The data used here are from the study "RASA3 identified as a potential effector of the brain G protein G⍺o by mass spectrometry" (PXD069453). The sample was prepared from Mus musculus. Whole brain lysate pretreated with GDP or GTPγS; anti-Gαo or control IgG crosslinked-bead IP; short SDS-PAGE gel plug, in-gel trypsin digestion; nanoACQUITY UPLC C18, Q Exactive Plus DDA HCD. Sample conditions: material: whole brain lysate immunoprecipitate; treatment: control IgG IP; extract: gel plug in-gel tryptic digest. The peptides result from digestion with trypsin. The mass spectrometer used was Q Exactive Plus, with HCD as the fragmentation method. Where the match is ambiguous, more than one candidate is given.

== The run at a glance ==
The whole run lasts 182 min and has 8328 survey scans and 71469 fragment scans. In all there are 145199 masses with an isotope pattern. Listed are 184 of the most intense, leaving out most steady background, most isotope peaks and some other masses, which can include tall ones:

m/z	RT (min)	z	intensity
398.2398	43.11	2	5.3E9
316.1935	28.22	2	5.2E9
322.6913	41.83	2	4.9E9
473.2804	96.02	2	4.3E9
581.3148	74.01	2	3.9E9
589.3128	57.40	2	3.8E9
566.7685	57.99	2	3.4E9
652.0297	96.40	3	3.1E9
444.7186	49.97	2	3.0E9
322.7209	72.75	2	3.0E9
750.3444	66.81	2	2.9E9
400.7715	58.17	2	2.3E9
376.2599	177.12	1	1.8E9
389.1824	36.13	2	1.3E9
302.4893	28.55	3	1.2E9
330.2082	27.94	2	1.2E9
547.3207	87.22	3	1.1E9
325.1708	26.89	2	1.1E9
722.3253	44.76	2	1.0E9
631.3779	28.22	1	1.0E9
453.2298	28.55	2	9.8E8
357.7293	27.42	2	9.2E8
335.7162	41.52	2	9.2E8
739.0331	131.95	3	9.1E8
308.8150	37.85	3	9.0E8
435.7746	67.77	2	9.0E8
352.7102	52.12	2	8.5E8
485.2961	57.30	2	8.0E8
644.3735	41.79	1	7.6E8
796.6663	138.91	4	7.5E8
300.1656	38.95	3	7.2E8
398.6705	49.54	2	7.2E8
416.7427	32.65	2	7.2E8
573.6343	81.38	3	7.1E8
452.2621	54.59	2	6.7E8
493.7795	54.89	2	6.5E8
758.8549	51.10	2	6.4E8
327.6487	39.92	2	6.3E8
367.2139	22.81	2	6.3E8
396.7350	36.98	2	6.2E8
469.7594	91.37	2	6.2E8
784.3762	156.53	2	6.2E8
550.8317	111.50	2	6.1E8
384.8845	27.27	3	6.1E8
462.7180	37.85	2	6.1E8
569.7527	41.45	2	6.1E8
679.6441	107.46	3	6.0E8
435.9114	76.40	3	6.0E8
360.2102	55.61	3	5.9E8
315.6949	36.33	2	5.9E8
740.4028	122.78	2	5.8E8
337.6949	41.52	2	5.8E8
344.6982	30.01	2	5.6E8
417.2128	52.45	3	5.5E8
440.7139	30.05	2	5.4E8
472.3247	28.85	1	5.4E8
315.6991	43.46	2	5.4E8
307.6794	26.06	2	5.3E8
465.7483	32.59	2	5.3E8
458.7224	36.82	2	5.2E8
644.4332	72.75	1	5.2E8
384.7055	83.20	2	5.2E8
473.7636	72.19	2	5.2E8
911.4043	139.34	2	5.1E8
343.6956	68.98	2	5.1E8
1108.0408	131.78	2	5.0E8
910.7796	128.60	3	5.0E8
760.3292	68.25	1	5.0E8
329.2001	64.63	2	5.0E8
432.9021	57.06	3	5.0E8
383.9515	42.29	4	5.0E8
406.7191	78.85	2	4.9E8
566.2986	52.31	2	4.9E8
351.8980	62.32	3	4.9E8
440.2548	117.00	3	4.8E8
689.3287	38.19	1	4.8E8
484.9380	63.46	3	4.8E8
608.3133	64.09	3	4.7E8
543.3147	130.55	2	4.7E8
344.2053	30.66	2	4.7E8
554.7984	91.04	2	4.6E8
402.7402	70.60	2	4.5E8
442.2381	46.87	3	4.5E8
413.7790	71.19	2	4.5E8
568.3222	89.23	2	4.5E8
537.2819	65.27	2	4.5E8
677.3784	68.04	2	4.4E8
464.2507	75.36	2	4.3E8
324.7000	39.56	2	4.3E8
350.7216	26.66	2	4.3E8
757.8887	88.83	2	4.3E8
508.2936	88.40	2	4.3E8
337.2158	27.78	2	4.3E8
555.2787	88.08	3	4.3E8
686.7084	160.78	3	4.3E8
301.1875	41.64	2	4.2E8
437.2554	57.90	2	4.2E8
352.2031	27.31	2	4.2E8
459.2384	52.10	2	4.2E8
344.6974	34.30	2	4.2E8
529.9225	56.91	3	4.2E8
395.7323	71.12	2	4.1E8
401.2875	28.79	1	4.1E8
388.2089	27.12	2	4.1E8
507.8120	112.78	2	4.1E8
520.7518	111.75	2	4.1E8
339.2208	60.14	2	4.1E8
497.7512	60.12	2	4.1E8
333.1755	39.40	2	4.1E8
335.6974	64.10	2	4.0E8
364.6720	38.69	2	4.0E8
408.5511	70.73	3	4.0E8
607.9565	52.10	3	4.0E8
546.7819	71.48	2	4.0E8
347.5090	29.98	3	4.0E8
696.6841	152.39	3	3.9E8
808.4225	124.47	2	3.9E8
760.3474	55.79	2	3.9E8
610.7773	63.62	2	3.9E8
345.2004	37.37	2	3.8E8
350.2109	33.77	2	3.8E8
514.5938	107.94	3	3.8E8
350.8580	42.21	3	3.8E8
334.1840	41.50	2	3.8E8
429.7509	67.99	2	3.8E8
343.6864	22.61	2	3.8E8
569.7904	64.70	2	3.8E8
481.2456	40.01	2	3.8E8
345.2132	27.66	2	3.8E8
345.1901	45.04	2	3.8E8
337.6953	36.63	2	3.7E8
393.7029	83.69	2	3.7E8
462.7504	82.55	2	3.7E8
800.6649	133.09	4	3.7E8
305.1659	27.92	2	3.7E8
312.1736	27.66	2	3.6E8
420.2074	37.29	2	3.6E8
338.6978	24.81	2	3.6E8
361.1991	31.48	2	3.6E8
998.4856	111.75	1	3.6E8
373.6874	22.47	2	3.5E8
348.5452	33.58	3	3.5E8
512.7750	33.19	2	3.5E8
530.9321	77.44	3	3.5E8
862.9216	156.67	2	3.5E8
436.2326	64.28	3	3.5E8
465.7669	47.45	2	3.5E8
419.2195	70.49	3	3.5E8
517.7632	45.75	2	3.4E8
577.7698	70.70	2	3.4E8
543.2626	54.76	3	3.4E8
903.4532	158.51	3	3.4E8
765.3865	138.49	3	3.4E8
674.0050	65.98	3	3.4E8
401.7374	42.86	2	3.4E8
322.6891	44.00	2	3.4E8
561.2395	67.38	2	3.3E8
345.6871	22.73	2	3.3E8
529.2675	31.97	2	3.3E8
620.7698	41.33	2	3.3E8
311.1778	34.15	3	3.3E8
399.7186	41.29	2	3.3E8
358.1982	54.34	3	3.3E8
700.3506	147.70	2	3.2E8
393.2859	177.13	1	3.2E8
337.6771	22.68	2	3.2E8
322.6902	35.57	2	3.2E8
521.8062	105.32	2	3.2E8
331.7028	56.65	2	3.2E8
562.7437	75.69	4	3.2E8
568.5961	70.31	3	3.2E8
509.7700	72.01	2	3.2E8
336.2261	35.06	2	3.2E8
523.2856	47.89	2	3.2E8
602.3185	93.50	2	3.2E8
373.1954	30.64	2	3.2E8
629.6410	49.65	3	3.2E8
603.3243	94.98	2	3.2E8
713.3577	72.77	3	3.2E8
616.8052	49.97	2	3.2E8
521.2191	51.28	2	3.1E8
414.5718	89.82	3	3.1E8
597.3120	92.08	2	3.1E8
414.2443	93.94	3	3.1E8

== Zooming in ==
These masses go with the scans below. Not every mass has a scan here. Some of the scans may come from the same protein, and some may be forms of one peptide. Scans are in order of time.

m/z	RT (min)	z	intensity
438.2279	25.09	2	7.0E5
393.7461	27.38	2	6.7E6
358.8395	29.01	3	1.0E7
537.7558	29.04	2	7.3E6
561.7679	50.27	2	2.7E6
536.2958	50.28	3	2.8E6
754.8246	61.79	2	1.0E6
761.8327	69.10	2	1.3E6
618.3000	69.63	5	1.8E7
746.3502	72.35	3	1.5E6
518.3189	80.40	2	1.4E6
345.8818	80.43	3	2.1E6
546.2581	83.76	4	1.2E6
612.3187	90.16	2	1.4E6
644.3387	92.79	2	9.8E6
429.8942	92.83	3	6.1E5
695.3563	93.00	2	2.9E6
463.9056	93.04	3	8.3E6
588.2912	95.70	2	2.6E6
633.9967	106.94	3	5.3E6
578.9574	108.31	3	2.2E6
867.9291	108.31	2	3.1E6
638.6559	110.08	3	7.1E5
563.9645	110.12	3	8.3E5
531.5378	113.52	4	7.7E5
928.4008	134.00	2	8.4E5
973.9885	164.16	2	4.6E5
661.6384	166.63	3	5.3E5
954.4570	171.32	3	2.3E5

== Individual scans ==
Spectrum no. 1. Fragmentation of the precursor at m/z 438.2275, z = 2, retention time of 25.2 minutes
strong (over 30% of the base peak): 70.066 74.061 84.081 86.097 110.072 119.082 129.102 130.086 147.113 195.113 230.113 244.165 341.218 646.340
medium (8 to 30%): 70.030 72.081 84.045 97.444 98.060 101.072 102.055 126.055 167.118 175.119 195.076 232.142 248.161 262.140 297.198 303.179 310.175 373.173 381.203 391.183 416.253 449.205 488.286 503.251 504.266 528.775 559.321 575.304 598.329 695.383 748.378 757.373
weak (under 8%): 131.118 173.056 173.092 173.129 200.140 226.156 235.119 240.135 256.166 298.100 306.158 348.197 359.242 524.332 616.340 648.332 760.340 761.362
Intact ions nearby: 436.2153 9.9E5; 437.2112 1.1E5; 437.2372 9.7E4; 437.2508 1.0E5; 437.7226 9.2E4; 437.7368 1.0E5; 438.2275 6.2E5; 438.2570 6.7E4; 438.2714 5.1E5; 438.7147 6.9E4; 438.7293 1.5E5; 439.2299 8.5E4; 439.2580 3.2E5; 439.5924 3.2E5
Ion assignments:
y1 +K 147.113
y2 +D 262.140
y3 +E 391.183
y4 +L 504.266
y5 +A 575.304
y6 +A 646.340
b2 +TQ 230.113
y1-H2O 129.102
y1-NH3 130.086
y3-H2O 373.173
y7-NH3 757.373
a1 74.061
internal-AAL 256.166
E-H2O immonium 84.045
K-NH3 immonium 84.081
L/I immonium 86.097
Q immonium 101.072
E immonium 102.055
Match: TQAALEDK [99%]
From: Actin filament-associated protein 1 (Afap1, Q80YS6)

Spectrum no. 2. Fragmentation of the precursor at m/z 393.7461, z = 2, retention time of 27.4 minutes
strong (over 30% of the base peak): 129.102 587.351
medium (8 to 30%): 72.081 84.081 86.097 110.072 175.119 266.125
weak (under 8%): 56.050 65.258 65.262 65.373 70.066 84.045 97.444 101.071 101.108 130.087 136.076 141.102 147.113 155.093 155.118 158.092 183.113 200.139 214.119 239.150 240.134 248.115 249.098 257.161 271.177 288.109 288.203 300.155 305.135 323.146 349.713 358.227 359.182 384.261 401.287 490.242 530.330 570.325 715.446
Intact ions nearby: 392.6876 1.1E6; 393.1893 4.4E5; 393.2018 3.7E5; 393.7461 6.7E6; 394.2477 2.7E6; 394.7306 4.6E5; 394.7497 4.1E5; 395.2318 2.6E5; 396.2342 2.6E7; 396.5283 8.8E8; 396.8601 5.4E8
Ion assignments:
y1 +R 175.119
y2 +L 288.203
y3 +I 401.287
y4 +E 530.330
y5 +G 587.351
y6 +K 715.446
y6++ 358.227
b2 +AK 200.139
b3 +G 257.161
y1-NH3 158.092
y2-NH3 271.177
y3-NH3 384.261
y5-NH3 570.325
y6-NH3++ 349.713
b2-NH3 183.113
b3-H2O 239.150
b3-NH3 240.134
internal-GEI 300.155
E-H2O immonium 84.045
K-NH3 immonium 84.081
L/I immonium 86.097
K immonium 101.108
Match: AKGEILR [99%]
From: WD repeat-containing protein 7 (Wdr7, Q920I9)

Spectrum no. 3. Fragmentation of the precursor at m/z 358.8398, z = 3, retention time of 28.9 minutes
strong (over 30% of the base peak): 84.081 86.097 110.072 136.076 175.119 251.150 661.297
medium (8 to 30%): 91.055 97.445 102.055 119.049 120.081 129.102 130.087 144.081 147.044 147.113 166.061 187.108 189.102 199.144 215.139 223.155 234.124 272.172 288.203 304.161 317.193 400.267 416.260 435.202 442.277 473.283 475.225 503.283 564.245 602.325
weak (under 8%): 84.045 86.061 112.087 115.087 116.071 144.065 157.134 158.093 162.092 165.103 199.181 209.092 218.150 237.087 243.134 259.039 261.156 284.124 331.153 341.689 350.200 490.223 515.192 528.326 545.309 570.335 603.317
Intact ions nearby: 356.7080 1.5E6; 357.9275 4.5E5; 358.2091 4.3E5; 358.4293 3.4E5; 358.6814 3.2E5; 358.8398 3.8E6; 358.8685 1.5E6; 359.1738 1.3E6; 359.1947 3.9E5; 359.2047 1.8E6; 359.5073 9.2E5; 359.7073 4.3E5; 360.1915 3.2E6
Ion assignments:
y1 +K 147.113
y2 +A 218.150
y4 +GC[Carbamidomethyl] 435.202
y5 +E 564.245
y6 +P 661.297
y6++ 331.153
y1-H2O 129.102
y1-NH3 130.087
internal-PEG 284.124
internal-PEGC[Carbamidomethyl]A 515.192
E-H2O immonium 84.045
K-NH3 immonium 84.081
L/I immonium 86.097
E immonium 102.055
H immonium 110.072
Y immonium 136.076
Match: YIHPEGC[Carbamidomethyl]AK [99%]
From: Myosin phosphatase Rho-interacting protein (Mprip, Q5SWZ5)

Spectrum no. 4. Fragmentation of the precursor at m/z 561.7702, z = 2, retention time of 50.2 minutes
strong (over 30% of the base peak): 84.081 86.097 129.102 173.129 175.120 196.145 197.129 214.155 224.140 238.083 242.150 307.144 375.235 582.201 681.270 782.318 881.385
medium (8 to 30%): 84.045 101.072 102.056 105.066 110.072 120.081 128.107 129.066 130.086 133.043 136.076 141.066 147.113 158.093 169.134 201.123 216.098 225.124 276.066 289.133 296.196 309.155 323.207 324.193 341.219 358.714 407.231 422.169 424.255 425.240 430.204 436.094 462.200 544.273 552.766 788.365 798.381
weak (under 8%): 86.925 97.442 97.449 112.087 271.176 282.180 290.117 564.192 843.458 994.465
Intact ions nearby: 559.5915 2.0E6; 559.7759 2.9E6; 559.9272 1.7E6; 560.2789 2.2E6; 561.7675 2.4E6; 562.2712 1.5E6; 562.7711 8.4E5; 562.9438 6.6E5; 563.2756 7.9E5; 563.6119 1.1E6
Ion assignments:
y1 +K 147.113
y2 +C[Carbamidomethyl] 307.144
y3 +D 422.169
y4 +C[Carbamidomethyl] 582.201
y5 +V 681.270
y6 +T 782.318
y7 +V 881.385
y8 +L 994.465
b2 +QL 242.150
b3 +V 341.219
y1-H2O 129.102
y1-NH3 130.086
y2-H2O 289.133
y2-NH3 290.117
y4-H2O 564.192
b2-H2O 224.140
b2-NH3 225.124
b3-H2O 323.207
b3-NH3 324.193
b4-H2O 424.255
b4-NH3 425.240
b7-H2O 798.381
a1 101.072
a2 214.155
prec-H2O++ 552.766
internal-VT-CO 173.129
internal-VT 201.123
internal-C[Carbamidomethyl]D 276.066
internal-C[Carbamidomethyl]DC[Carbamidomethyl] 436.094
Q-NH3 immonium 84.045
K-NH3 immonium 84.081
L/I immonium 86.097
C(cam) immonium 133.043
Match: QLVTVC[Carbamidomethyl]DC[Carbamidomethyl]K [99%]
From: Inositol polyphosphate-4-phosphatase type I A (Inpp4a, Q9EPW0)

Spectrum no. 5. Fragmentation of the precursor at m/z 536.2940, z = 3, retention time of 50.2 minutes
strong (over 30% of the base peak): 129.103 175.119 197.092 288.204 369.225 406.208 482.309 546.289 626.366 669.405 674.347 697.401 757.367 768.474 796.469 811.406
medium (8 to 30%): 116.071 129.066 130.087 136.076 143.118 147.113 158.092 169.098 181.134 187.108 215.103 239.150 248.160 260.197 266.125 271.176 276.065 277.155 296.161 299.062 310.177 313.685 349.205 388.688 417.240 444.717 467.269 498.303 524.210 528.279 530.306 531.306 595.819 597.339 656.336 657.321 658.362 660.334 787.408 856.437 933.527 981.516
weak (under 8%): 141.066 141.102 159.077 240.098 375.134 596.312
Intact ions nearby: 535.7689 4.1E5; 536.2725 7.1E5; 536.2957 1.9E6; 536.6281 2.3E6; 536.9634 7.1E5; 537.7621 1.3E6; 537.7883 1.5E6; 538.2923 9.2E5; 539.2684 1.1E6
Ion assignments:
y1 +R 175.119
y2 +L 288.204
y4 +EE 546.289
y5 +Q 674.347
y6 +H 811.406
y6++ 406.208
y8 +AV 981.516
b4 498.303
b5 +Q 626.366
b5++ 313.685
b6 +A 697.401
b6++ 349.205
b7 +V 796.469
b8 +H 933.527
b8++ 467.269
b10++ +QE 595.819
b11++ +E 660.334
y1-NH3 158.092
y2-NH3 271.176
y4-H2O 528.279
y5-H2O 656.336
y5-NH3 657.321
b2-NH3 239.150
a6 669.405
a7 768.474
internal-HQ 266.125
internal-HQEE 524.210
Match: VRELQAVHQEELR [99%]
From: Myosin phosphatase Rho-interacting protein (Mprip, Q5SWZ5)

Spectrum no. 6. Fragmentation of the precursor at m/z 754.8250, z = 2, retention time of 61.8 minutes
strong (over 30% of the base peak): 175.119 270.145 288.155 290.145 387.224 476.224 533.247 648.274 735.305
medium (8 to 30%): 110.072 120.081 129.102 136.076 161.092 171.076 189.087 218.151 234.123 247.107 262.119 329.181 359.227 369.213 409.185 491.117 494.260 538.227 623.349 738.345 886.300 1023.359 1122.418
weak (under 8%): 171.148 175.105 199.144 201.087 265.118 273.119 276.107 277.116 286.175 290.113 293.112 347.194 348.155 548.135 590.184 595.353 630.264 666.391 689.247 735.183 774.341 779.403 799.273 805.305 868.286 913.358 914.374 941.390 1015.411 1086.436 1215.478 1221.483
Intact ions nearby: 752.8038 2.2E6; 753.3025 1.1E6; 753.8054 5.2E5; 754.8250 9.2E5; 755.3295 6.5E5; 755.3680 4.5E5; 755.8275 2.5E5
Ion assignments:
y1 +R 175.119
y2 +D 290.145
y3 +W 476.224
y4 +G 533.247
y5 +D 648.274
y6 +S 735.305
y7 +C[Trioxidation] 886.300
y8 +H 1023.359
y9 +V 1122.418
y10 +V 1221.483
b2 +TS 189.087
b3 +V 288.155
b4 +V 387.224
b6 +VH 623.349
b7 +C[Trioxidation] 774.341
y2-NH3 273.119
y5-H2O 630.264
y7-H2O 868.286
b2-H2O 171.076
b3-H2O 270.145
b4-H2O 369.213
b10-H2O 1015.411
a2 161.092
a4 359.227
a6 595.353
internal-VV-CO 171.148
internal-VV 199.144
internal-SVV 286.175
internal-HC[Trioxidation]SD 491.117
H immonium 110.072
Match: TSVVVHC[Trioxidation]SDGWDR [90%]
From: Phosphatidylinositol-3,5-bisphosphate 3-phosphatase MTMR2 (Mtmr2, Q9Z2D1)

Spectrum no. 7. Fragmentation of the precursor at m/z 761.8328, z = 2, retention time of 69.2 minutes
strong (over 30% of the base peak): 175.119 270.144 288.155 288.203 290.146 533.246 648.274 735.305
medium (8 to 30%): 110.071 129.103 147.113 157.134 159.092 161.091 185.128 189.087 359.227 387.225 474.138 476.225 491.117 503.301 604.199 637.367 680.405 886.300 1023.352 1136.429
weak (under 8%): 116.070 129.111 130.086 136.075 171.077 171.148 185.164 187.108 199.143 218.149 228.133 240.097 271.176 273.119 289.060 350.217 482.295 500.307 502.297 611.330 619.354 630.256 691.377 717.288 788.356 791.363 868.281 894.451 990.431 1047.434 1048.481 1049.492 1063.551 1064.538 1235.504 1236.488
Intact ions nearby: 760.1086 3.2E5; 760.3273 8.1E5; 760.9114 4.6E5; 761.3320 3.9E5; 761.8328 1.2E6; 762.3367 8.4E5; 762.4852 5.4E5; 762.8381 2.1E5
Ion assignments:
y1 +R 175.119
y2 +D 290.146
y3 +W 476.225
y4 +G 533.246
y5 +D 648.274
y6 +S 735.305
y7 +C[Trioxidation] 886.300
y8 +H 1023.352
y10 +VI 1235.504
b2 +TS 189.087
b3 +V 288.155
b4 +V 387.225
b5 +I 500.307
b6 +H 637.367
b7 +C[Trioxidation] 788.356
b10 +SDG 1047.434
y2-NH3 273.119
y5-H2O 630.256
y6-H2O 717.288
y7-H2O 868.281
b2-H2O 171.077
b3-H2O 270.144
b5-H2O 482.295
b6-H2O 619.354
a2 161.091
a4 359.227
internal-VV-CO 171.148
internal-SV 187.108
internal-VV 199.143
internal-HC[Trioxidation] 289.060
internal-VIH 350.217
internal-HC[Trioxidation]SD 491.117
H immonium 110.071
W immonium 159.092
Match: TSVVIHC[Trioxidation]SDGWDR [90%]
From: Phosphatidylinositol-3-phosphate phosphatase MTMR1 (Mtmr1, Q9Z2C4)

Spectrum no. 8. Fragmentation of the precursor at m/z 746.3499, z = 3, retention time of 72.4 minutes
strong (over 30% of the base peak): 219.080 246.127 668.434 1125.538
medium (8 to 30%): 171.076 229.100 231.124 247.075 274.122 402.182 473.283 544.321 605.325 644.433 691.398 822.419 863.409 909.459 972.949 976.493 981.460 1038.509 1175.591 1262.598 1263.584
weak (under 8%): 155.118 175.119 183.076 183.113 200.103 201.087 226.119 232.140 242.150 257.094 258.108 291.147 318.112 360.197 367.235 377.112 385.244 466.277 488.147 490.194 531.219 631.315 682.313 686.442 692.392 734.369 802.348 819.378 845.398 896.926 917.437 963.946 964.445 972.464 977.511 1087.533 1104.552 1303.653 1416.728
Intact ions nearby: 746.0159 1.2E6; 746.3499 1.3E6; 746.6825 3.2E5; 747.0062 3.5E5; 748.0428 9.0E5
Ion assignments:
y1 +R 175.119
y2 +G 232.140
y3 +Q 360.197
y4 +L 473.283
y5 +A 544.321
y6 +F 691.398
y7 +M 822.419
y8 +S 909.459
y9 +E 1038.509
y10 +S 1125.538
y11 +H 1262.598
y16++ 917.437
y17++ +Q 981.460
b2 +C[Carbamidomethyl]L 274.122
b3 +Q 402.182
b4 +E 531.219
y17-H2O++ 972.464
y17-NH3++ 972.949
a2 246.127
internal-EA-H2O 183.076
internal-EA 201.087
internal-SM 219.080
internal-LQ 242.150
internal-QE 258.108
Match: C[Carbamidomethyl]LQEAENKHSESMFALQGR as its M+2 isotope [99%]
From: Myosin phosphatase Rho-interacting protein (Mprip, Q5SWZ5)

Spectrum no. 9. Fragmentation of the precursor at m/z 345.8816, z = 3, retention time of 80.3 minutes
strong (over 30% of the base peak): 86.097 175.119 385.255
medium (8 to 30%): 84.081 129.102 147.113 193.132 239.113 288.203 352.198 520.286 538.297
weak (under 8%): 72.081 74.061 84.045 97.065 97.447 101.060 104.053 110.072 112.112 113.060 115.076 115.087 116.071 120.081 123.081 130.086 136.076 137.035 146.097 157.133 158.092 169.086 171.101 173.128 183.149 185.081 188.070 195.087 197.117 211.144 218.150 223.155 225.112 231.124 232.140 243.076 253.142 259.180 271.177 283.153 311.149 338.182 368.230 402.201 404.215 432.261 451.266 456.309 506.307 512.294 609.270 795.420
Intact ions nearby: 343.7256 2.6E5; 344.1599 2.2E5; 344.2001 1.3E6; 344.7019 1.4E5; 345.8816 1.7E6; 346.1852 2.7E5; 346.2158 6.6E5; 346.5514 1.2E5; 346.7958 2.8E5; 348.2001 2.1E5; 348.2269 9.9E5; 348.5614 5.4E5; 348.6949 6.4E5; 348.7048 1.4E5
Ion assignments:
y1 +R 175.119
y2 +L 288.203
y3 +P 385.255
y3++ 193.132
b2 +TH 239.113
b3 +L 352.198
b4 +V 451.266
b5 +S 538.297
y1-NH3 158.092
y2-NH3 271.177
y3-NH3 368.230
b5-H2O 520.286
a1 74.061
internal-IP-CO 183.149
internal-IP 211.144
V immonium 72.081
L/I immonium 86.097
H immonium 110.072
Match: THLVSIPLR [99%]
From: Actin filament-associated protein 1 (Afap1, Q80YS6)

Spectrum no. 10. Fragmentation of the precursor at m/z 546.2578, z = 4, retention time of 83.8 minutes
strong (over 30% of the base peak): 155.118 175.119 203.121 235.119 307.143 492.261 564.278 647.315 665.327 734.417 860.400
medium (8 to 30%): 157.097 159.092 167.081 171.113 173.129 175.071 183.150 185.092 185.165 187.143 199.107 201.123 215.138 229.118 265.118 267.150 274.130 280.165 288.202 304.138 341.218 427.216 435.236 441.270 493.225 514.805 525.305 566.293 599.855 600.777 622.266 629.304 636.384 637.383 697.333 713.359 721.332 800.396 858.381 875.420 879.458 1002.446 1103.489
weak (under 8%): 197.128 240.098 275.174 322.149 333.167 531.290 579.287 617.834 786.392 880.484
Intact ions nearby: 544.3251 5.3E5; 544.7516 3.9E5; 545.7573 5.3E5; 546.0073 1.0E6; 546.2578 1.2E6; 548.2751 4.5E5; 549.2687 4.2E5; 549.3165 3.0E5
Ion assignments:
y2 +C[Carbamidomethyl]K 307.143
y3 +W 493.225
y4 +E 622.266
y5 +V 721.332
y6 +H 858.381
y8 +GS 1002.446
y9 +T 1103.489
y10++ +P 600.777
b2 +HP 235.119
b3 +S 322.149
b4 +I 435.236
b5 +E 564.278
b6 +T 665.327
b6++ 333.167
b3-H2O 304.138
b6-H2O 647.315
b8-H2O 875.420
internal-PSIE 427.216
internal-PTGSHV 579.287
W immonium 159.092
Match: HPSIETLDSPTGSHVEWC[Carbamidomethyl]K as its M+2 isotope [99%]
From: Phosphatidylinositol-3-phosphate phosphatase MTMR1 (Mtmr1, Q9Z2C4)

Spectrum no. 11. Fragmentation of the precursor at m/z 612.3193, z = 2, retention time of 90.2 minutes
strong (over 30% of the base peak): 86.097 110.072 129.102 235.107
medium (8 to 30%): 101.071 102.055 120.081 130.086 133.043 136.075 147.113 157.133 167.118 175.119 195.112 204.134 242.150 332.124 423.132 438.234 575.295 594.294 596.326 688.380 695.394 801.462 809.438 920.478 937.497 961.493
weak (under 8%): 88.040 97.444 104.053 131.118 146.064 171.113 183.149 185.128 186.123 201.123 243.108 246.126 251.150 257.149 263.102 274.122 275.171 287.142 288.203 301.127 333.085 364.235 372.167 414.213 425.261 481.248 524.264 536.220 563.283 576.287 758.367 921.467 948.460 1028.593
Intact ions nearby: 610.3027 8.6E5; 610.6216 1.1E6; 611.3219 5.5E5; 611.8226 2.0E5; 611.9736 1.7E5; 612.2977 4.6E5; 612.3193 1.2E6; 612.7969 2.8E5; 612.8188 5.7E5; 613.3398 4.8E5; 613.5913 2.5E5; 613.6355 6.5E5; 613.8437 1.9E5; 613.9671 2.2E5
Ion assignments:
y1 +R 175.119
y2 +L 288.203
y3 +H 425.261
y5 +GN 596.326
y6 +V 695.394
y7 +N 809.438
y8 +Q 937.497
b2 +[Acetyl]-MI 287.142
y8-NH3 920.478
a1 146.064
L/I immonium 86.097
Q immonium 101.071
M immonium 104.053
H immonium 110.072
Match: [Acetyl]-MIQNVGNHLR [99%]
From: Acyl-coenzyme A thioesterase 11 (Acot11, Q8VHQ9)

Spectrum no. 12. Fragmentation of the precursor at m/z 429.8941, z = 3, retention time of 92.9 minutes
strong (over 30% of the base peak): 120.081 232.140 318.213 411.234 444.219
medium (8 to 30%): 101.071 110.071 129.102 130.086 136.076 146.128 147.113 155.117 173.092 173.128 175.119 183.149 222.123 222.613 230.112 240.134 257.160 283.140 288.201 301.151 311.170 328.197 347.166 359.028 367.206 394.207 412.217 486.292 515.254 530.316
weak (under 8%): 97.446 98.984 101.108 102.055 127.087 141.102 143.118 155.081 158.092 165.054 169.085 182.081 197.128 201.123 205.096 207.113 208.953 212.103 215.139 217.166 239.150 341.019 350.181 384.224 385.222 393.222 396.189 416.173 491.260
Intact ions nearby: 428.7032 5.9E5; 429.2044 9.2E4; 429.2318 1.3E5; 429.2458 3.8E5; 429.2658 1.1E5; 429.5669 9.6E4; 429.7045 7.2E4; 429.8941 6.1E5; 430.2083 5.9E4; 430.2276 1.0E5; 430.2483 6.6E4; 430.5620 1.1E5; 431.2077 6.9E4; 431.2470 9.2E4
Ion assignments:
y1 +R 175.119
y2 +G 232.140
y3 +D 347.166
y4 +P 444.219
y4++ 222.613
y5 +A 515.254
b2 +GP 155.081
y1-NH3 158.092
a2 127.087
F immonium 120.081
Match: GPITAVSFAPDGR [99%]
From: WD repeat-containing protein 7 (Wdr7, Q920I9)

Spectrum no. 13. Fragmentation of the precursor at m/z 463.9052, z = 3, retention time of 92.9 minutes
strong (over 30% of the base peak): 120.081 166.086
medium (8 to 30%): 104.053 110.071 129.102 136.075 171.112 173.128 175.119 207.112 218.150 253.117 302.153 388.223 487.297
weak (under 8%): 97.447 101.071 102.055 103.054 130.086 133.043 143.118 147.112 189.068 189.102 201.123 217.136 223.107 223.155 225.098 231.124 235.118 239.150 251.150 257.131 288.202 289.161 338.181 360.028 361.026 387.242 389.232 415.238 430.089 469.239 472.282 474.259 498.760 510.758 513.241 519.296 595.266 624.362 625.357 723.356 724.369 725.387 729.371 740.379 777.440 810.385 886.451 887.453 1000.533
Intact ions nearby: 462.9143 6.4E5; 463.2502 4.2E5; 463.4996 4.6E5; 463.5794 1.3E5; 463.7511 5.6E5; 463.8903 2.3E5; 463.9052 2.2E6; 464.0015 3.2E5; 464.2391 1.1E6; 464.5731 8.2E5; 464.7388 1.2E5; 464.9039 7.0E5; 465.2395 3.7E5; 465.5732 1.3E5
Ion assignments:
y1 +F 166.086
y2 +S 253.117
b2 +LG 171.112
b3 +M 302.153
b4 +L 415.238
b7 +KPH 777.440
b8++ +C[Carbamidomethyl] 469.239
b9-H2O++ 510.758
a2 143.118
a4 387.242
internal-TV-CO 173.128
internal-GM 189.068
internal-TV 201.123
internal-PH 235.118
internal-PHC[Carbamidomethyl]TV 595.266
M immonium 104.053
H immonium 110.071
F immonium 120.081
C(cam) immonium 133.043
Match: LGMLKPHC[Carbamidomethyl]TVSF [99%]
From: WD repeat-containing protein 7 (Wdr7, Q920I9)

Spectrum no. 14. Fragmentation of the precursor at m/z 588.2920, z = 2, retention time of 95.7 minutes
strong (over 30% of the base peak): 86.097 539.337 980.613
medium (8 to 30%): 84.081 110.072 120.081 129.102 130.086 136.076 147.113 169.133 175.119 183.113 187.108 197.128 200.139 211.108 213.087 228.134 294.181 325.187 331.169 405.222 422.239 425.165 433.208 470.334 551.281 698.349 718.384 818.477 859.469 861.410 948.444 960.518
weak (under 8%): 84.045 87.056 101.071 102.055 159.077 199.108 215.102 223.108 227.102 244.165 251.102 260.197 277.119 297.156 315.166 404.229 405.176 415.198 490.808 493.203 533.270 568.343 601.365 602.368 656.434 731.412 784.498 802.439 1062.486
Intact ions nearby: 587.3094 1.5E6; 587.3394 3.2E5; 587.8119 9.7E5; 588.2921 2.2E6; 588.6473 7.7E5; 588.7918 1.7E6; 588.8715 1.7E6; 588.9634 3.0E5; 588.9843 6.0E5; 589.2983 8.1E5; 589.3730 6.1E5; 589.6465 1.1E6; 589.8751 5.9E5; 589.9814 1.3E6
Ion assignments:
y1 +K 147.113
y2 +F 294.181
y3 +Q 422.239
y4 +E 551.281
y5 +F 698.349
y6 +Y 861.410
y7 +S 948.444
y8 +N 1062.486
b2 +LN 228.134
b3 +S 315.166
y1-H2O 129.102
y1-NH3 130.086
y3-H2O 404.229
y4-H2O 533.270
b2-NH3 211.108
b3-H2O 297.156
a2 200.139
internal-SY-CO 223.108
internal-SY 251.102
internal-FE 277.119
internal-FEQ 405.176
E-H2O immonium 84.045
K-NH3 immonium 84.081
L/I immonium 86.097
N immonium 87.056
Q immonium 101.071
E immonium 102.055
F immonium 120.081
Y immonium 136.076
Match: LNSYFEQFK [99%]
From: a variant or close relative of Inositol polyphosphate-4-phosphatase type I A (Inpp4a, Q9EPW0)

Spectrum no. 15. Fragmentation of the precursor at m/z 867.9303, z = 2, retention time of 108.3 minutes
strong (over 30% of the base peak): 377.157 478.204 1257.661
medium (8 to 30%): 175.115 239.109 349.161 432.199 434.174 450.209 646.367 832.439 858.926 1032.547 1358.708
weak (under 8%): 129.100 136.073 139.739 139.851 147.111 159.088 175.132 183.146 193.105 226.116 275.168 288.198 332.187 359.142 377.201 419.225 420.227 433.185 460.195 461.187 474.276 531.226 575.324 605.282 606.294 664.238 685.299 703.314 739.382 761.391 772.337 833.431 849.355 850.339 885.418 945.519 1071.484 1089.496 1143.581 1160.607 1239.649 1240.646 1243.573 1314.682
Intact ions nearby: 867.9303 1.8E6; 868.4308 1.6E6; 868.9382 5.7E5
Ion assignments:
y2 +IR 288.198
y3 +W 474.276
y4 +T 575.324
y5 +A 646.367
y6 +D 761.391
y7 +A 832.439
y8 +L 945.519
y9 +S 1032.547
y10 +Q 1160.607
y11 +P 1257.661
y12 +T 1358.708
b3 +[Gln->pyro-Glu]-QQH 377.157
b4 +T 478.204
b6 +PQ 703.314
b10 1089.496
y10-NH3 1143.581
y11-H2O 1239.649
y11-NH3 1240.646
y13-H2O++ 739.382
b3-H2O 359.142
b4-H2O 460.195
b6-H2O 685.299
b7-H2O 772.337
b8-H2O 885.418
b10-H2O 1071.484
b12-H2O 1243.573
a3 349.161
a4 450.209
prec-H2O++ 858.926
Match: [Gln->pyro-Glu]-QQHTPQSLADATWIR [99%]
From: Myosin phosphatase Rho-interacting protein (Mprip, Q5SWZ5)

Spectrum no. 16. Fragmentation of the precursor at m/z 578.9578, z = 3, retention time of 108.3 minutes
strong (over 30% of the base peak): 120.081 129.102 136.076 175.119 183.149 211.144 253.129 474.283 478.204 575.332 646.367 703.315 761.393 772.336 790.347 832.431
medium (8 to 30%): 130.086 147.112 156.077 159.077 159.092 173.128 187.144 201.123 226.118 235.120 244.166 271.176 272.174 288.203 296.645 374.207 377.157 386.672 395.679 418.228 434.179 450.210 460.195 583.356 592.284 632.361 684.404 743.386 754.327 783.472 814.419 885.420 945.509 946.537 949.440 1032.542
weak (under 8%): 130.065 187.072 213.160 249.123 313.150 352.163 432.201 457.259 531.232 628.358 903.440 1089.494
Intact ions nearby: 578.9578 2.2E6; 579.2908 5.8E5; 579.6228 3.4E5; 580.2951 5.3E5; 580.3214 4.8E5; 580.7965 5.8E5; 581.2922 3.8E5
Same neutral mass as scan 15, in a different charge state and at about the same time. Recurring here: scan 15's y2, y3, y4, y5, y6, y7, y8 and y9.
Ion assignments:
y1 +R 175.119
y2 +I 288.203
y3 +W 474.283
y4 +T 575.332
y5 +A 646.367
y6 +D 761.393
y7 +A 832.431
y8 +L 945.509
y9 +S 1032.542
b3 +[Gln->pyro-Glu]-QQH 377.157
b4 +T 478.204
b6 +PQ 703.315
b6++ 352.163
b7 +S 790.347
b7++ 395.679
b8 +L 903.440
b10 +AD 1089.494
y2-NH3 271.176
y3-NH3 457.259
y5-H2O 628.358
y6-H2O 743.386
y7-H2O 814.419
b4-H2O 460.195
b7-H2O 772.336
b7-H2O++ 386.672
b8-H2O 885.420
a4 450.210
internal-AD-CO 159.077
internal-SL-CO 173.128
internal-AD 187.072
internal-SL 201.123
internal-PQ 226.118
internal-PQS 313.150
W immonium 159.092
Match: [Gln->pyro-Glu]-QQHTPQSLADATWIR [99%]
From: Myosin phosphatase Rho-interacting protein (Mprip, Q5SWZ5)

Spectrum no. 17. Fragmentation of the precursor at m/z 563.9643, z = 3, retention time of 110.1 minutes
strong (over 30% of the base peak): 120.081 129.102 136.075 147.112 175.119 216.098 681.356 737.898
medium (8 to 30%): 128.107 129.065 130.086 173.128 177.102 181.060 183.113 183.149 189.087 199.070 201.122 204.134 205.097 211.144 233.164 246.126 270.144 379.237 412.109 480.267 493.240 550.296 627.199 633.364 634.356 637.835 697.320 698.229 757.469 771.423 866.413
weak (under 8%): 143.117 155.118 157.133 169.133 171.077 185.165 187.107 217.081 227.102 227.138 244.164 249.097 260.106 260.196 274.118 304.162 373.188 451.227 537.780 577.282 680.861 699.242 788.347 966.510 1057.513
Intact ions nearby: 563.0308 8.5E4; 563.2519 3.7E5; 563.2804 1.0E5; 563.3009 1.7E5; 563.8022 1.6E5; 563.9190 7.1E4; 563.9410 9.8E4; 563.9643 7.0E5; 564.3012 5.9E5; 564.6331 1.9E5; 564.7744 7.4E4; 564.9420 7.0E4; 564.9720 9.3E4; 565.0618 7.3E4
Ion assignments:
y1 +R 175.119
y6 757.469
y6++ 379.237
y8++ +SD 480.267
y9++ +N[Deamidated] 537.780
y11++ +SI 637.835
y12++ +S 681.356
y13++ +I 737.898
b2 +SQ 216.098
b2-NH3 199.070
Match: SQISSIN[Deamidated]SDIEALRR [99%]
From: Myosin phosphatase Rho-interacting protein (Mprip, Q5SWZ5)

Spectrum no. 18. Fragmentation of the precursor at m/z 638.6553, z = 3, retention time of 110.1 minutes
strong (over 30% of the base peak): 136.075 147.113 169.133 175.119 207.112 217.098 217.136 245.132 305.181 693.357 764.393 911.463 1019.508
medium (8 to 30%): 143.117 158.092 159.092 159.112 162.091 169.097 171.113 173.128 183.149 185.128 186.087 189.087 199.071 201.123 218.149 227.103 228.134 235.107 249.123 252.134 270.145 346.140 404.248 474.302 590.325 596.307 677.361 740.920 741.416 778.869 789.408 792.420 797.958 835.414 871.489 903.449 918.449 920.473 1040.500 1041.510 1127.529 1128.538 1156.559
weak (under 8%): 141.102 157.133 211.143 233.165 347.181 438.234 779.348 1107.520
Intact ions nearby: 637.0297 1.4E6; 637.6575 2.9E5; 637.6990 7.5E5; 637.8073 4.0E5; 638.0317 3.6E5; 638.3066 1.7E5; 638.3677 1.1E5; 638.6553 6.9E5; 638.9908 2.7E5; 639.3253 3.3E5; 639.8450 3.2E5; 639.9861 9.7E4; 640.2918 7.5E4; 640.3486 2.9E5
Ion assignments:
y1 +R 175.119
y4 +VSL 474.302
y7 +AED 789.408
y8 +E 918.449
y9 +T 1019.508
y10 +H 1156.559
y14++ 778.869
y15++ +L 835.414
b2 +IM 245.132
y1-NH3 158.092
b10-H2O 1107.520
a2 217.136
internal-PTA-H2O 252.134
internal-PTA 270.145
Match: IMLPTAMHTEAEDVSLR [99%]
From: Neurexin-2 (Nrxn2, E9Q7X7)

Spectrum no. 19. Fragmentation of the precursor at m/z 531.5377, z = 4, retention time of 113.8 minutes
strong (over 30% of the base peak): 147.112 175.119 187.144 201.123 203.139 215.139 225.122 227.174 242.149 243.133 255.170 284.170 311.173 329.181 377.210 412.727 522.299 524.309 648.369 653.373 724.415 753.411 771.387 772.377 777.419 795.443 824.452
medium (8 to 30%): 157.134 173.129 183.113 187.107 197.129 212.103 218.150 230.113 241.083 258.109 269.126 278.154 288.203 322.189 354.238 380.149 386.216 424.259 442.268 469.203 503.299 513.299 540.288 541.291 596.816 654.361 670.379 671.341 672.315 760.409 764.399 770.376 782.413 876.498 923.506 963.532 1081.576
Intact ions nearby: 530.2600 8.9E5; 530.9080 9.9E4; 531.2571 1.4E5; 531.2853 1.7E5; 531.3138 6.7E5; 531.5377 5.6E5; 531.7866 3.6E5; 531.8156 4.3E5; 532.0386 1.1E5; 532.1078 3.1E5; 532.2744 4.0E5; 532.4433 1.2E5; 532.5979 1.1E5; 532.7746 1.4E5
Ion assignments:
y1 +K 147.112
y2 +H 284.170
y4 +QQ 540.288
y5 +L 653.373
y6 +A 724.415
y7 +A 795.443
y8 +Q 923.506
y10 +GT 1081.576
y10++ 541.291
b2 +LQ 242.149
b3 +S 329.181
b4 +I 442.268
b2-NH3 225.122
b3-H2O 311.173
b4-H2O 424.259
b7-H2O 782.413
Match: LQSIQETLQGTQAALQQHK as its M+1 isotope [99%]
From: Myosin phosphatase Rho-interacting protein (Mprip, Q5SWZ5)

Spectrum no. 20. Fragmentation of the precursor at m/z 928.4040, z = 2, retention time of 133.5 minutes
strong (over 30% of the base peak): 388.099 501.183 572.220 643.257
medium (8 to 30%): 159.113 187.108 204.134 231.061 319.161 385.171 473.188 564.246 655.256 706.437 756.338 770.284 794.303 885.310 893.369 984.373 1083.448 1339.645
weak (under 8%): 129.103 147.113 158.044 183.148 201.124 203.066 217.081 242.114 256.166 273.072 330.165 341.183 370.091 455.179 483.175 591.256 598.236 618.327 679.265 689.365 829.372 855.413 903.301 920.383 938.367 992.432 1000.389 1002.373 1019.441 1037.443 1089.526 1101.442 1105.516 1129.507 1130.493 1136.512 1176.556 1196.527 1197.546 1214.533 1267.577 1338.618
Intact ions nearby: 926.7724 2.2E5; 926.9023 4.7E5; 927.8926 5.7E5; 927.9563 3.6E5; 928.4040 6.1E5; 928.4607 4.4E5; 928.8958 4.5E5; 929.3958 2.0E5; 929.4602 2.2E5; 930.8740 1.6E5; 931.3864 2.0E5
Ion assignments: none made
Match: unknown

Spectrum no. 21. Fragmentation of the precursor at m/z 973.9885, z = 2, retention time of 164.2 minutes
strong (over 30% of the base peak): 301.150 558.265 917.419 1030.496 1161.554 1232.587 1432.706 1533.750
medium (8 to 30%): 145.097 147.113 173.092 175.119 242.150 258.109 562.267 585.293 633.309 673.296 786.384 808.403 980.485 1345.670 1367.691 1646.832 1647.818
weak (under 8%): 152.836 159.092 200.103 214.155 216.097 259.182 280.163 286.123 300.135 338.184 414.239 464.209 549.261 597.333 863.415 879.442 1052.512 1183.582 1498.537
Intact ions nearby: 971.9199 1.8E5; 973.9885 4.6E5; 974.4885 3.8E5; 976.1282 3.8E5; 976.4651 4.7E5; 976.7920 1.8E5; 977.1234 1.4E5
Ion assignments:
y1 +R 175.119
y2 +Y 338.184
y4 +GY 558.265
y5 +D 673.296
y6 +L 786.384
y7 +M 917.419
y8 +L 1030.496
y9 +M 1161.554
y10 +A 1232.587
y11 +L 1345.670
y12 +S 1432.706
y13 +T 1533.750
y14 +L 1646.832
b2 +TA 173.092
b3 +Q 301.150
b4 +L 414.239
y15-NH3++ 879.442
b6-NH3 585.293
a2 145.097
internal-AQ 200.103
internal-QL-CO 214.155
internal-QL 242.150
Match: TAQLTSLAMLMLDGYYR [99%]
From: Phosphatidylinositol-3,5-bisphosphate 3-phosphatase MTMR2 (Mtmr2, Q9Z2D1)

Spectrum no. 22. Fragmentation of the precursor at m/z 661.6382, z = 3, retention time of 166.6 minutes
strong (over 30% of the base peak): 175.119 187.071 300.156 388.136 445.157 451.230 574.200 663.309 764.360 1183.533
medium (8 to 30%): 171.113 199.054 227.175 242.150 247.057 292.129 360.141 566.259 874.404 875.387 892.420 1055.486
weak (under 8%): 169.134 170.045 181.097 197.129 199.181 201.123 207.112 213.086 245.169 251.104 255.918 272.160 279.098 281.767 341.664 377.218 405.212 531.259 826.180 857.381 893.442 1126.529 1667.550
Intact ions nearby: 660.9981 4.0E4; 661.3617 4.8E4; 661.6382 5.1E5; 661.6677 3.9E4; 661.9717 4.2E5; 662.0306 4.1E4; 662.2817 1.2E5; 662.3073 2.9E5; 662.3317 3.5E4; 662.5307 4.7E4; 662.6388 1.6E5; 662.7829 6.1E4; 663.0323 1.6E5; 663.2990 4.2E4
Ion assignments:
y1 +R 175.119
y3 +FE 451.230
y4 +D 566.259
y5 +P 663.309
y6 +T 764.360
y7 +Q 892.420
y8 +Y 1055.486
y9 +A 1126.529
y10 +G 1183.533
b3 +C[Pyro-carbamidomethyl]ML 388.136
b4 +G 445.157
b5 +E 574.200
b8 +ILG 857.381
y7-H2O 874.404
y7-NH3 875.387
a2 247.057
a3 360.141
internal-LG 171.113
internal-GE 187.071
internal-IL-CO 199.181
internal-PD 213.086
internal-IL 227.175
internal-LGA 242.150
internal-YQ 292.129
internal-LGE 300.156
internal-LGAY 405.212
Match: C[Pyro-carbamidomethyl]MLGEILGAYQTPDFER [70%]
From: Myosin phosphatase Rho-interacting protein (Mprip, Q5SWZ5), if the peptide is right

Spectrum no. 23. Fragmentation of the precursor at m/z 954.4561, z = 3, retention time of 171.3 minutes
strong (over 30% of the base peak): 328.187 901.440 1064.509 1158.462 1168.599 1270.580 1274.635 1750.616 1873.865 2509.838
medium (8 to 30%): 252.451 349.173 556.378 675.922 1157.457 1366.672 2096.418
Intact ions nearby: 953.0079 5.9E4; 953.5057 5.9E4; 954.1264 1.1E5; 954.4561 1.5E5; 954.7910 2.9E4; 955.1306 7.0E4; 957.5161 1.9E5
Ion assignments:
y3 +SDK 349.173
y10 1157.457
b8 901.440
b9 +Y 1064.509
b11 +PL 1274.635
y10 iso1 1158.462
Match: KGEWSEALYPLLTTLTDC[Carbamidomethyl]VAMMSDK as its M+2 isotope [60%]
From: a variant or close relative of Inositol polyphosphate-4-phosphatase type I A (Inpp4a, Q9EPW0), if the peptide is right

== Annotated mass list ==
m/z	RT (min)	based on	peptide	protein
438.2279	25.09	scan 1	TQAALEDK	Afap1
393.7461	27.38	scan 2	AKGEILR	Wdr7
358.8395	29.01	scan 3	YIHPEGC[Carbamidomethyl]AK	Mprip
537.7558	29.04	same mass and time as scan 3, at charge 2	YIHPEGC[Carbamidomethyl]AK	Mprip
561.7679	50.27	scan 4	QLVTVC[Carbamidomethyl]DC[Carbamidomethyl]K	Inpp4a
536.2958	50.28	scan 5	VRELQAVHQEELR	Mprip
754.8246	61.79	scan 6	TSVVVHC[Trioxidation]SDGWDR	Mtmr2
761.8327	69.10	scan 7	TSVVIHC[Trioxidation]SDGWDR	Mtmr1
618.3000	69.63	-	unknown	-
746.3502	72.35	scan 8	C[Carbamidomethyl]LQEAENKHSESMFALQGR as its M+2 isotope	Mprip
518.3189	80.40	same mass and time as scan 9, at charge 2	THLVSIPLR	Afap1
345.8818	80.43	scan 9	THLVSIPLR	Afap1
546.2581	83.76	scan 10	HPSIETLDSPTGSHVEWC[Carbamidomethyl]K as its M+2 isotope	Mtmr1
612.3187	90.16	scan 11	[Acetyl]-MIQNVGNHLR	Acot11
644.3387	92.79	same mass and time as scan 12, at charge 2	GPITAVSFAPDGR	Wdr7
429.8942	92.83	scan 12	GPITAVSFAPDGR	Wdr7
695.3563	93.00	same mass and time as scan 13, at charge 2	LGMLKPHC[Carbamidomethyl]TVSF	Wdr7
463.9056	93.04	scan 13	LGMLKPHC[Carbamidomethyl]TVSF	Wdr7
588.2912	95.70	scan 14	LNSYFEQFK	a variant or close relative of Inpp4a
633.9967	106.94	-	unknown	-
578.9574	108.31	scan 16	[Gln->pyro-Glu]-QQHTPQSLADATWIR	Mprip
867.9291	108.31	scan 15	[Gln->pyro-Glu]-QQHTPQSLADATWIR	Mprip
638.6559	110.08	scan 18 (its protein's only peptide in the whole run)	IMLPTAMHTEAEDVSLR	Nrxn2 (rests on one peptide)
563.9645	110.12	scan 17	SQISSIN[Deamidated]SDIEALRR	Mprip
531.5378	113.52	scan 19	LQSIQETLQGTQAALQQHK as its M+1 isotope	Mprip
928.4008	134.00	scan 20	unknown	-
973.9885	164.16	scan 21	TAQLTSLAMLMLDGYYR	Mtmr2
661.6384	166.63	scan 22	C[Pyro-carbamidomethyl]MLGEILGAYQTPDFER (uncertain)	Mprip, if the peptide is right
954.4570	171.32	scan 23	KGEWSEALYPLLTTLTDC[Carbamidomethyl]VAMMSDK as its M+2 isotope (uncertain)	a variant or close relative of Inpp4a, if the peptide is right

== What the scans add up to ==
- Scans 1 and 9: 2 peptides of Actin filament-associated protein 1 (Afap1, Q80YS6). These scans cover residues 386-394 and 608-615 of its 731 residues.
- Scans 2, 12 and 13: 3 peptides of WD repeat-containing protein 7 (Wdr7, Q920I9). These scans cover residues 824-835, 1301-1307 and 1394-1406 of its 1489 residues.
- Scans 3, 5, 8, 15, 16, 17 and 19: 6 peptides of Myosin phosphatase Rho-interacting protein (Mprip, Q5SWZ5). These scans cover residues 1172-1180, 1497-1511, 1529-1547, 1772-1790, 1849-1861 and 2024-2038 of its 2269 residues. Scan 22 may belong here too.
- Scans 4 and 14: 2 peptides of Inositol polyphosphate-4-phosphatase type I A (Inpp4a, Q9EPW0) or of its close relatives. Scan 23 may belong here too.
- Scans 6 and 21: 2 peptides of Phosphatidylinositol-3,5-bisphosphate 3-phosphatase MTMR2 (Mtmr2, Q9Z2D1). These scans cover residues 411-440 of its 643 residues.
- Scans 7 and 10: 2 peptides of Phosphatidylinositol-3-phosphate phosphatase MTMR1 (Mtmr1, Q9Z2C4). These scans cover residues 45-63 and 436-448 of its 669 residues.